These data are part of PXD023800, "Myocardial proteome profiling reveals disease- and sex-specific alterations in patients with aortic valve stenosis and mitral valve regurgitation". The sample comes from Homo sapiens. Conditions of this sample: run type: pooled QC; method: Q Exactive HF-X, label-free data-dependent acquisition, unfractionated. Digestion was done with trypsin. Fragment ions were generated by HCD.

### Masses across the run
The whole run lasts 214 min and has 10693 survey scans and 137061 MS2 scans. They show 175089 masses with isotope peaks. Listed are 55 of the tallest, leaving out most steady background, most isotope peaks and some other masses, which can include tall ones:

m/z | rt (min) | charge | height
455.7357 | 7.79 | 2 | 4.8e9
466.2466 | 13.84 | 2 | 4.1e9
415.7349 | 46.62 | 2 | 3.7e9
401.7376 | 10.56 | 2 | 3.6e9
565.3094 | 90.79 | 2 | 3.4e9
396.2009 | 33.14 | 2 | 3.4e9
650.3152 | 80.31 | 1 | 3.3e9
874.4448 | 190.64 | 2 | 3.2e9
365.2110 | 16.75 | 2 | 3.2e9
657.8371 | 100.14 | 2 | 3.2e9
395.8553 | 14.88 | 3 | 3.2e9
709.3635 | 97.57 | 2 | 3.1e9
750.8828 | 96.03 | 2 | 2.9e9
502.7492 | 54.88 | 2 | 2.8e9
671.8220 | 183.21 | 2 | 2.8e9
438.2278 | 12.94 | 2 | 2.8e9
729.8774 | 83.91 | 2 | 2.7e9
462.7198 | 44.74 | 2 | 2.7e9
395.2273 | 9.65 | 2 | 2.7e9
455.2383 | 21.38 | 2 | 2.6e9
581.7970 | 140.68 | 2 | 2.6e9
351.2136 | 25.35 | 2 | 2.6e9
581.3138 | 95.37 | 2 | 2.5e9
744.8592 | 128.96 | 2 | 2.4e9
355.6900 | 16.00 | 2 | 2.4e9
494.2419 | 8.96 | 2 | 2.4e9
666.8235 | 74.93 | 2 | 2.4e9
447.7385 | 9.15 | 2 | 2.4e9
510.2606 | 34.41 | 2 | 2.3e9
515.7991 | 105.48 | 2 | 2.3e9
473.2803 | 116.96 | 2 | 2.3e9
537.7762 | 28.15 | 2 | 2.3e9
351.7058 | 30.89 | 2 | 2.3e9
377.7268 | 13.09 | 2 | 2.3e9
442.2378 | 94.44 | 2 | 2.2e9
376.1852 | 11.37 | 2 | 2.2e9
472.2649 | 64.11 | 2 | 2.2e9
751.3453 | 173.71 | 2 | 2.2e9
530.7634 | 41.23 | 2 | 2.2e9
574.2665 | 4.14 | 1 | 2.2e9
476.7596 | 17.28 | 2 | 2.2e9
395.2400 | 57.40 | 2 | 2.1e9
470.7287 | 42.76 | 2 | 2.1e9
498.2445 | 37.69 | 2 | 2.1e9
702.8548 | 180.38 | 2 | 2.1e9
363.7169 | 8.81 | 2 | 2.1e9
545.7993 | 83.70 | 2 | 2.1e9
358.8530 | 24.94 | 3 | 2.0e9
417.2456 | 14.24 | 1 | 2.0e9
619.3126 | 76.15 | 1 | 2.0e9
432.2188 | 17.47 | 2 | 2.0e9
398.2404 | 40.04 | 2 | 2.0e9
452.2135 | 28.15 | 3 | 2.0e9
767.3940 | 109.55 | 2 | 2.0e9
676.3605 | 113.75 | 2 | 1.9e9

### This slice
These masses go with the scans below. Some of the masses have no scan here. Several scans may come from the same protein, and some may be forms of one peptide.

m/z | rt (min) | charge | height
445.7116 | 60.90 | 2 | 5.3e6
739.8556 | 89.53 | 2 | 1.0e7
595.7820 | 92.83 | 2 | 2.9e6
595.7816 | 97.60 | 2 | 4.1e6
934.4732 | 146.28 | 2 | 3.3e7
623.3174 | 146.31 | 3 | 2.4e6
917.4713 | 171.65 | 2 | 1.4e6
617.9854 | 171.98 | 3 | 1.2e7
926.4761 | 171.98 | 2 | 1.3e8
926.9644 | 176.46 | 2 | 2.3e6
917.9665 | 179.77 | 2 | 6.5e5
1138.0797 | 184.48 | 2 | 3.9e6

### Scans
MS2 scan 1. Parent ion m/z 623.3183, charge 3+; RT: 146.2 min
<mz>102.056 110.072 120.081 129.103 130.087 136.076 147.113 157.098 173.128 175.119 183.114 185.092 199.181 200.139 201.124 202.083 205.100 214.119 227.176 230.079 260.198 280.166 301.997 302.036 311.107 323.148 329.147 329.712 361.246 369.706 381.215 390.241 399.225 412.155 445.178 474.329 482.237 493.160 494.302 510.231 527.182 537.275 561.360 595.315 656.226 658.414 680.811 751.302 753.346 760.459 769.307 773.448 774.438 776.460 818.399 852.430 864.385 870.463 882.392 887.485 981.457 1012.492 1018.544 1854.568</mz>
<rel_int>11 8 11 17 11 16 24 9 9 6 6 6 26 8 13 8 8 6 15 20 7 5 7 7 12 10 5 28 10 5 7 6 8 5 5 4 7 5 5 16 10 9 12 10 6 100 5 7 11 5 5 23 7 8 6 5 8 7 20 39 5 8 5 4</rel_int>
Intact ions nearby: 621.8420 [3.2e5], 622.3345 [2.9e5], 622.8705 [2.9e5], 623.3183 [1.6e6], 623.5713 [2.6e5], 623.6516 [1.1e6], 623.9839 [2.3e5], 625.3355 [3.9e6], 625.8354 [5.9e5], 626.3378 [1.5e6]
Candidate peptides:
1. ILYM(ox)TDEVNDPSLTIK (0.99)
Protein: Cytochrome c oxidase subunit 2 (MT-CO2, P00403)
Fragment ions:
102.06  imm(E)
129.10  y1-H2O
130.09  y1-NH3
136.08  imm(Y)
147.11  y1
157.10  PS-CO internal
173.13  SL-CO internal
183.11  SL-H2O internal
185.09  PS internal
199.18  a2
201.12  SL internal
202.08  ND-CO internal
214.12  VN internal
227.18  b2
230.08  ND internal
260.20  y2
311.11  YM(ox) internal
329.15  VND internal
329.71  y6^2
361.25  y3
390.24  b3
399.23  PSLT internal
412.16  YM(ox)T internal
474.33  y4
493.16  M(ox)TDE internal
527.18  YM(ox)TD internal
537.28  b4
561.36  y5
658.41  y6
753.35  b6
773.45  y7
818.40  b7-CH4SO
864.39  b7-H2O
870.46  y8-NH3
882.39  b7
887.49  y8
981.46  b8

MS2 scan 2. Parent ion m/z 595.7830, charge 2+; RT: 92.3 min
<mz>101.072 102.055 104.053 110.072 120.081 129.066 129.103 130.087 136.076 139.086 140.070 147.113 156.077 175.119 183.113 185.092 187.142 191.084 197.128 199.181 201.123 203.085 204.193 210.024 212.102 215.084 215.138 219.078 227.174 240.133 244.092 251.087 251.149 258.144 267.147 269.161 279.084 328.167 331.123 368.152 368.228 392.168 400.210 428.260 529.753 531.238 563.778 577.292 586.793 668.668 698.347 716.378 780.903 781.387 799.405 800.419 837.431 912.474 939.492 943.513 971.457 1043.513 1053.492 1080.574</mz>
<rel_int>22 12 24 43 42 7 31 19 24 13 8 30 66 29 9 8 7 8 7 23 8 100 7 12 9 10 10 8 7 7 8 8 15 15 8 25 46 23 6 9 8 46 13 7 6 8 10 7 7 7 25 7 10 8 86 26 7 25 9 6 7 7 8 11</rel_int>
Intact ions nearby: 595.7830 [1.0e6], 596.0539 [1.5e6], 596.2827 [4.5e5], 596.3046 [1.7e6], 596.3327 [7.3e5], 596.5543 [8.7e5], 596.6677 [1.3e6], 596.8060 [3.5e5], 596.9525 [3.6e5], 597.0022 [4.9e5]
Candidate peptides:
1. M(ox)MITSQDVLH (0.90)
2. MM(ox)ITSQDVLH (0.10)
Protein: Cytochrome c oxidase subunit 2 (MT-CO2, P00403)
Fragment ions (best match):
101.07  imm(Q)
104.05  imm(M)
110.07  imm(H)
156.08  y1
215.08  b2-CH4SO
251.09  a2
251.15  y2-H2O
269.16  y2
279.08  b2
328.17  b3-CH4SO
331.12  SQD internal
368.23  y3
392.17  b3
563.78  precursor-CH4SO^2
698.35  y6
781.39  y7-H2O
799.41  y7
912.47  y8
1043.51  y9

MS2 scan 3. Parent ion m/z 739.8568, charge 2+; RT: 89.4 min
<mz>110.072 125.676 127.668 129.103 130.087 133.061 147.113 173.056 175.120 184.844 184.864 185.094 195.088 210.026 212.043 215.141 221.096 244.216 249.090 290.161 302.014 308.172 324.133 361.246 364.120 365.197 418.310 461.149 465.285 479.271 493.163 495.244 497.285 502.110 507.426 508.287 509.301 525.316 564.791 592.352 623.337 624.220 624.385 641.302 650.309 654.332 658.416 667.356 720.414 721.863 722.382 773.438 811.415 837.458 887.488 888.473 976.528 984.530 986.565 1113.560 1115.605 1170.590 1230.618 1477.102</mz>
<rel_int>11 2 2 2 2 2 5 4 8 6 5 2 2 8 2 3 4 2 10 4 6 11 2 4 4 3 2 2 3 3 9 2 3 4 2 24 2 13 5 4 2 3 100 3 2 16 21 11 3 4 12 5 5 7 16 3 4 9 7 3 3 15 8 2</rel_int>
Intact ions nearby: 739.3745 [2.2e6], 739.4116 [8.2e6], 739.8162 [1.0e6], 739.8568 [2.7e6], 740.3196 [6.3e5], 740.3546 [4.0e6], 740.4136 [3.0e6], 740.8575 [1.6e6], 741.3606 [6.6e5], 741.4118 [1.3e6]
Against scan 1, this peptide measures about 389.23 Da lighter. Recurring here: scan 1's y1, y3, y6, y7 and y8. Shifted by that mass: that scan's b6 to 364.12 (b3 here), b7 to 493.16 (b4 here).
Candidate peptides:
1. M(ox)TDEVNDPSLTIK (0.99)
Protein: Cytochrome c oxidase subunit 2 (MT-CO2, P00403)
Fragment ions:
129.10  y1-H2O
130.09  y1-NH3
147.11  y1
185.09  b2-CH4SO
221.10  a2
249.09  b2
361.25  y3
364.12  b3
493.16  b4
658.42  y6
773.44  y7
887.49  y8
986.57  y9
1115.61  y10
1230.62  y11

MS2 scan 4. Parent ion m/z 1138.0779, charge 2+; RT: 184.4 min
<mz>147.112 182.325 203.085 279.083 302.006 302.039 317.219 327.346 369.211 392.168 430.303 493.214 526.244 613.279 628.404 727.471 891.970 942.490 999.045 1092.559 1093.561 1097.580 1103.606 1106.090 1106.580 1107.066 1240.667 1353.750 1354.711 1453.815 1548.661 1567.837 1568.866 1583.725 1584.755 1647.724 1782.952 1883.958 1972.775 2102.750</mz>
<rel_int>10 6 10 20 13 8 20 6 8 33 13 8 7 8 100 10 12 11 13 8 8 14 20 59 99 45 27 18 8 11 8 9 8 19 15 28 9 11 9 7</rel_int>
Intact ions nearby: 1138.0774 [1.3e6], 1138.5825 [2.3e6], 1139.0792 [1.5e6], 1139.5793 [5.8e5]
Relative to scan 2, the neutral mass is about 1084.59 Da heavier. The peaks in common include scan 2's b2 and b3. Moved by the same mass: scan 2's y1 to 1240.67 (y11 here), y2 to 1353.75 (y12 here), y6 to 1782.95 (y16 here), y7 to 1883.96 (y17 here).
Candidate peptides:
1. MM(ox)ITSQDVLHSW(diox)AVPTLGLK (0.55)
2. M(ox)MITSQDVLHSW(diox)AVPTLGLK (0.35)
Protein: Cytochrome c oxidase subunit 2 (MT-CO2, P00403)
Fragment ions (best match):
147.11  y1
279.08  b2
317.22  y3
369.21  AVPT internal
392.17  b3
430.30  y4
493.21  b4
628.40  y6
727.47  y7
891.97  y16^2
942.49  y17^2
999.05  y18^2
1103.61  y10
1240.67  y11
1353.75  y12
1548.66  b13
1567.84  y14
1647.72  b14
1782.95  y16
1883.96  y17

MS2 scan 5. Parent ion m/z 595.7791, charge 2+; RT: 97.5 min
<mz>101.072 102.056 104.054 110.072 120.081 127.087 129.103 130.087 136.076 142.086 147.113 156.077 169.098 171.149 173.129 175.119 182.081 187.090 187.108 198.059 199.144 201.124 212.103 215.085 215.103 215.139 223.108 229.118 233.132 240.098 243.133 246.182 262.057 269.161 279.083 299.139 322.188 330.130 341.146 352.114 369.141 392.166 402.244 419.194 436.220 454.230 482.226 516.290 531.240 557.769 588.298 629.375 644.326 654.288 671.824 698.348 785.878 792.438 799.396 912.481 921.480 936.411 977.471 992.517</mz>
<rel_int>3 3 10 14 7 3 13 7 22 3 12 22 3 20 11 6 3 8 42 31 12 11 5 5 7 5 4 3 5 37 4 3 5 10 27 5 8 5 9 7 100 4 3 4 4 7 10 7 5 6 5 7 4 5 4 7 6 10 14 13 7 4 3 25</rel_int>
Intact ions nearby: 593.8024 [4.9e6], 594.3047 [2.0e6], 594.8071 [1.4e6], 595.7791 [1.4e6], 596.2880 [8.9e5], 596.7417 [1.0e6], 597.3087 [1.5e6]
Same precursor as scan 2, but 5 min later. A modification may sit on another residue here, which would move the fragments between the two sites. Recurring here: that scan's b2, b3, y1, y2, y6, y7 and y8.
Candidate peptides:
1. MM(ox)ITSQDVLH (0.70)
2. M(ox)MITSQDVLH (0.25)
Protein: Cytochrome c oxidase subunit 2 (MT-CO2, P00403)
Fragment ions (best match):
101.07  imm(Q)
104.05  imm(M)
110.07  imm(H)
156.08  y1
215.09  b2-CH4SO
269.16  y2
279.08  b2
392.17  b3
698.35  y6
799.40  y7
912.48  y8

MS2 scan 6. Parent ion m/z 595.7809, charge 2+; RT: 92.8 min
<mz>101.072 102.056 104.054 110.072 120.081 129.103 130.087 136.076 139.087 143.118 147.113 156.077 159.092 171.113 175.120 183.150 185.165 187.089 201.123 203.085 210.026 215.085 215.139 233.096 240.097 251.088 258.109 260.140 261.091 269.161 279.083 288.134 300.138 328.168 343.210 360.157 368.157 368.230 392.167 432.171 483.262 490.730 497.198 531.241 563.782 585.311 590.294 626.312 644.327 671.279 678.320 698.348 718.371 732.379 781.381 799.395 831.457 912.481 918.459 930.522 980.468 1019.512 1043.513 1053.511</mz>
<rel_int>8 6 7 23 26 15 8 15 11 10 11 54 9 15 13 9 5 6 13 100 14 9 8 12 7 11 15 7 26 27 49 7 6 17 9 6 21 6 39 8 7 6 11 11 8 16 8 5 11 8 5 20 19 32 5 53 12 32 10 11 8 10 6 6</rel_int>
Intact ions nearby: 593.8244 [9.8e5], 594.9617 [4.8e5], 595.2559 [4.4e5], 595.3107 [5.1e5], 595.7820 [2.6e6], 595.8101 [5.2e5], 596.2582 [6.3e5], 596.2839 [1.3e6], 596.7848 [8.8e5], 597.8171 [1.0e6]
The same precursor as scan 2. The peaks in common include that scan's b3, y1, y2, y3, y6, y7, y8 and y9.
Candidate peptides:
1. M(ox)MITSQDVLH (0.85)
2. MM(ox)ITSQDVLH (0.10)
Protein: Cytochrome c oxidase subunit 2 (MT-CO2, P00403)
Fragment ions (best match):
101.07  imm(Q)
104.05  imm(M)
110.07  imm(H)
156.08  y1
215.09  b2-CH4SO
251.09  a2
269.16  y2
279.08  b2
328.17  b3-CH4SO
368.23  y3
392.17  b3
432.17  TSQD internal
483.26  y4
563.78  precursor-CH4SO^2
698.35  y6
781.38  y7-H2O
799.40  y7
912.48  y8
1043.51  y9

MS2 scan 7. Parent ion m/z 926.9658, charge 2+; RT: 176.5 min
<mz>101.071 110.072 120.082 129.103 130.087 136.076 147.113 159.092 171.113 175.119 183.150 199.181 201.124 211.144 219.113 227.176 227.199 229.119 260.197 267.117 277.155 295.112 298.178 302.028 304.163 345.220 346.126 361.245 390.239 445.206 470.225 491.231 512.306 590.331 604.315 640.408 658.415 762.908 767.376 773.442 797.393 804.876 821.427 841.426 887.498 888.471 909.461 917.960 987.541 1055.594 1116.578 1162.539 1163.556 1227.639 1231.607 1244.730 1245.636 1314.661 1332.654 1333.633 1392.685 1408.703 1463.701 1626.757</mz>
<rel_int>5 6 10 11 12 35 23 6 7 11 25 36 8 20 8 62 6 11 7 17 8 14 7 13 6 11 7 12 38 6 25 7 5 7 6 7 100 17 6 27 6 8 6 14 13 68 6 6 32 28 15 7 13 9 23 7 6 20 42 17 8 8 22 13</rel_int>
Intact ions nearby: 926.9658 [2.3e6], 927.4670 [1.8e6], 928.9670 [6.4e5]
Relative to scan 1, this peptide measures about 15.02 Da lighter. Recurring here: scan 1's b2, b3, y1, y2, y3, y6 and y7.
Candidate peptides:
1. ILYMTDEVN(deam)DPSLTIK (0.99)
Protein: Cytochrome c oxidase subunit 2 (MT-CO2, P00403)
Fragment ions:
129.10  y1-H2O
130.09  y1-NH3
136.08  imm(Y)
147.11  y1
199.18  a2
201.12  SL internal
227.18  b2
229.12  EV internal
260.20  y2
267.12  YM-CO internal
277.16  LY internal
295.11  YM internal
298.18  PSL internal
346.13  TDE internal
361.25  y3
390.24  b3
512.31  PSLTI internal
604.32  b5-H2O
640.41  y6-H2O
658.42  y6
773.44  y7
804.88  y14-H2O^2
888.47  y8
917.96  precursor-H2O^2
987.54  y9
1116.58  y10
1231.61  y11
1332.65  y12
1463.70  y13
1626.76  y14

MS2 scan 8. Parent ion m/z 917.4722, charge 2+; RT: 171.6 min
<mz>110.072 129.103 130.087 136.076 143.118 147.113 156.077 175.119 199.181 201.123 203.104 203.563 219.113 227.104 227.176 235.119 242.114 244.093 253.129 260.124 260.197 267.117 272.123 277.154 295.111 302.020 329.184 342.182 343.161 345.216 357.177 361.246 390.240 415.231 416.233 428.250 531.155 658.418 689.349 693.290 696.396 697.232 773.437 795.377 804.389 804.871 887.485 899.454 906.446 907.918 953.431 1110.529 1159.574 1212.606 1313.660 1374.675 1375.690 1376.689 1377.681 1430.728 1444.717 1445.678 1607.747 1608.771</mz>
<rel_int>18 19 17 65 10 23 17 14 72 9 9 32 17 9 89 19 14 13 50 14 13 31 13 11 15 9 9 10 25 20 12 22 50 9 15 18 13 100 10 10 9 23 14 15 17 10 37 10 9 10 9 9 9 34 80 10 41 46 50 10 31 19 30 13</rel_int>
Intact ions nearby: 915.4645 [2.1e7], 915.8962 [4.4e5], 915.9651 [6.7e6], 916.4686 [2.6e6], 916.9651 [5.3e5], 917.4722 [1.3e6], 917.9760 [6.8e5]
Against scan 7, the neutral mass is about 18.99 Da lighter. Shared peaks include that scan's b2, b3, y1, y2, y3, y6 and y7. Shifted by that mass: that scan's y11 to 1212.61, y12 to 1313.66, y13 to 1444.72, y14 to 1607.75.
Candidate peptides:
1. ILYMTD(-h2o)EVNDPSLTIK (0.60)
2. ILYMTDE(-h2o)VNDPSLTIK (0.25)
Protein: Cytochrome c oxidase subunit 2 (MT-CO2, P00403)
Fragment ions (best match):
129.10  y1-H2O
130.09  y1-NH3
136.08  imm(Y)
147.11  y1
199.18  a2
201.12  SL internal
227.18  b2
260.20  y2
267.12  YM-CO internal
277.15  LY internal
295.11  YM internal
343.16  EVN internal
361.25  y3
390.24  b3
658.42  y6
773.44  y7
795.38  y14-H2O^2
804.39  y14^2
887.49  y8
1212.61  y11
1313.66  y12
1444.72  y13
1607.75  y14

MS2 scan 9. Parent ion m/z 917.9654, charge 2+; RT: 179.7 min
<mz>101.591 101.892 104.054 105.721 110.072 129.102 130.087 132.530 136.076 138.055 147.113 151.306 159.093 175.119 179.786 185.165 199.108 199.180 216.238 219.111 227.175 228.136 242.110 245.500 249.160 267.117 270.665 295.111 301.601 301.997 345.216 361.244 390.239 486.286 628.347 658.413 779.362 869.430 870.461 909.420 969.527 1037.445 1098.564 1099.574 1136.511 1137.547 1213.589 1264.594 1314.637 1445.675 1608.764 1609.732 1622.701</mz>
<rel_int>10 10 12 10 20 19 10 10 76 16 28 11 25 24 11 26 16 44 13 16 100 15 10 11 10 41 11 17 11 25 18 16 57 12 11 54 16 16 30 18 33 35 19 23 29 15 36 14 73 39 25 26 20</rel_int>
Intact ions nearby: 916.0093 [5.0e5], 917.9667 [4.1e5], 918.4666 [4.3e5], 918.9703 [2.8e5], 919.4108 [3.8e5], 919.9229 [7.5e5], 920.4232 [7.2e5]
Against scan 7, this peptide measures about 18.00 Da lighter. The peaks in common include that scan's b2, b3, y1, y3 and y6. Shifted by that mass: scan 7's y8 to 870.46, y9 to 969.53, y10 to 1098.56, y11 to 1213.59, y12 to 1314.64.
Candidate peptides:
1. ILYMTDEVN(-nh3)DPSLTIK (0.75)
Protein: Cytochrome c oxidase subunit 2 (MT-CO2, P00403), if the peptide is right
Fragment ions:
104.05  imm(M)
129.10  y1-H2O
130.09  y1-NH3
136.08  imm(Y)
147.11  y1
199.18  a2
227.18  b2
267.12  YM-CO internal
295.11  YM internal
361.24  y3
390.24  b3
658.41  y6
870.46  y8
969.53  y9
1098.56  y10
1099.57  y10 M+1
1213.59  y11
1314.64  y12
1445.68  y13
1608.76  y14

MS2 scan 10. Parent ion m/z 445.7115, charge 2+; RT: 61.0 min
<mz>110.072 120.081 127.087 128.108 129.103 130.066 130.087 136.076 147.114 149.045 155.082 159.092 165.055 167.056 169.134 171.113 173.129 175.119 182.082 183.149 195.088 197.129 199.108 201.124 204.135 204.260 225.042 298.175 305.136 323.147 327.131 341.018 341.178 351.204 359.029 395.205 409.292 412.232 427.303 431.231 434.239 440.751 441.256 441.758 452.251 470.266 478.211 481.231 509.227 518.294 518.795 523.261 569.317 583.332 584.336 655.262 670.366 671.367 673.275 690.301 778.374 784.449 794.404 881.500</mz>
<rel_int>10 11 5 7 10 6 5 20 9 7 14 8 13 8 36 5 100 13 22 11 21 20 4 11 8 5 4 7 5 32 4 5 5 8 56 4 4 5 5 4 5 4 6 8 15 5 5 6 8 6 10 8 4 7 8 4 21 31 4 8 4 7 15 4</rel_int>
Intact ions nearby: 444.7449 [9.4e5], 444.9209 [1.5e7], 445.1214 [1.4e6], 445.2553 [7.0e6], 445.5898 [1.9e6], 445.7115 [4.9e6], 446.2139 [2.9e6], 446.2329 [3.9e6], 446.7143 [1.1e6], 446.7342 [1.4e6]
Candidate peptides:
1. SIGHQWY (0.50)
Protein: Cytochrome c oxidase subunit 2 (MT-CO2, P00403), if the peptide is right
Fragment ions:
110.07  imm(H)
136.08  imm(Y)
159.09  imm(W)
173.13  a2
182.08  y1
201.12  b2
323.15  GHQ internal
395.21  b4
478.21  y3-H2O
509.23  GHQW internal
523.26  b5
673.28  y5-NH3
690.30  y5

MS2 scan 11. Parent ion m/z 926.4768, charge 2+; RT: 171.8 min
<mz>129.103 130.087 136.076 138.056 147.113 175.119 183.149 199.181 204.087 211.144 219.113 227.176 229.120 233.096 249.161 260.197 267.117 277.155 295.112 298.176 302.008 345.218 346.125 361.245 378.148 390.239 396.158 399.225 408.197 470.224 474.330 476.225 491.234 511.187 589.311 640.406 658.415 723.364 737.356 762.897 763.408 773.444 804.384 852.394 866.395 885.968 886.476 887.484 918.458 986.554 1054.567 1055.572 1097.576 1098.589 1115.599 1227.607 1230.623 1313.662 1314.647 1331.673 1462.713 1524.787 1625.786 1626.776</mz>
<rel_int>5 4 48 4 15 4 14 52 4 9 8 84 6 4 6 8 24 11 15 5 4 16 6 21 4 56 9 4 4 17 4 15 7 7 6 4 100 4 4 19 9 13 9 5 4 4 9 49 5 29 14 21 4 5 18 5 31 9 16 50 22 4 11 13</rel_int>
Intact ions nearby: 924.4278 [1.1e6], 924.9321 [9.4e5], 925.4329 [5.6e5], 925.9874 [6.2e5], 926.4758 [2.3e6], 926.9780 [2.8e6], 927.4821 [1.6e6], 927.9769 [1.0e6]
Relative to scan 7, the neutral mass is about 0.98 Da lighter. Shared peaks include scan 7's b2, b3, y1, y2, y3, y6 and y7. Moved by the same mass: that scan's y8 to 887.48, y9 to 986.55, y10 to 1115.60, y11 to 1230.62, y12 to 1331.67.
Candidate peptides:
1. ILYMTDEVNDPSLTIK (0.99)
Protein: Cytochrome c oxidase subunit 2 (MT-CO2, P00403)
Fragment ions:
129.10  y1-H2O
130.09  y1-NH3
136.08  imm(Y)
147.11  y1
199.18  a2
227.18  b2
229.12  EV internal
233.10  MT internal
249.16  LY-CO internal
260.20  y2
267.12  YM-CO internal
277.16  LY internal
295.11  YM internal
298.18  PSL internal
346.13  TDE internal
361.25  y3
378.15  YMT-H2O internal
390.24  b3
396.16  YMT internal
399.23  PSLT internal
408.20  LYM internal
474.33  y4
511.19  YMTD internal
640.41  y6-H2O
658.42  y6
737.36  b6
773.44  y7
804.38  y14-H2O^2
866.40  b7
887.48  y8
986.55  y9
1097.58  y10-H2O
1115.60  y10
1230.62  y11
1313.66  y12-H2O
1314.65  y12-NH3
1331.67  y12
1462.71  y13
1625.79  y14
1626.78  y14 M+1

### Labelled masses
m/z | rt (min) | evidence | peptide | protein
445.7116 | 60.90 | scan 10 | SIGHQWY (only a guess) | MT-CO2, if the peptide is right
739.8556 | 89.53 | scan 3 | M(ox)TDEVNDPSLTIK | MT-CO2
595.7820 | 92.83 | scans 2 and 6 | M(ox)MITSQDVLH (site uncertain) | MT-CO2
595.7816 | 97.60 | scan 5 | MM(ox)ITSQDVLH (site uncertain) | MT-CO2
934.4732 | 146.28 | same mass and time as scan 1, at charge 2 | ILYM(ox)TDEVNDPSLTIK | MT-CO2
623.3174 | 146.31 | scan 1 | ILYM(ox)TDEVNDPSLTIK | MT-CO2
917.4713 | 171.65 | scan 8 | ILYMTD(-h2o)EVNDPSLTIK (site uncertain) | MT-CO2
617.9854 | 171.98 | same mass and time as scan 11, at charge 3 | ILYMTDEVNDPSLTIK | MT-CO2
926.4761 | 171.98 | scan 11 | ILYMTDEVNDPSLTIK | MT-CO2
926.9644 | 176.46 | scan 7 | ILYMTDEVN(deam)DPSLTIK | MT-CO2
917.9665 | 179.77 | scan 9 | ILYMTDEVN(-nh3)DPSLTIK (uncertain) | MT-CO2, if the peptide is right
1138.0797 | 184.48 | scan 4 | MM(ox)ITSQDVLHSW(diox)AVPTLGLK (site uncertain) | MT-CO2

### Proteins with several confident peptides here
- Scans 1, 2, 3, 4, 5, 6, 7, 8 and 11: 4 peptides of Cytochrome c oxidase subunit 2 (MT-CO2, P00403). These scans cover residues 83-98 and 152-171 of its 227 residues. Scans 9 and 10 may belong here too.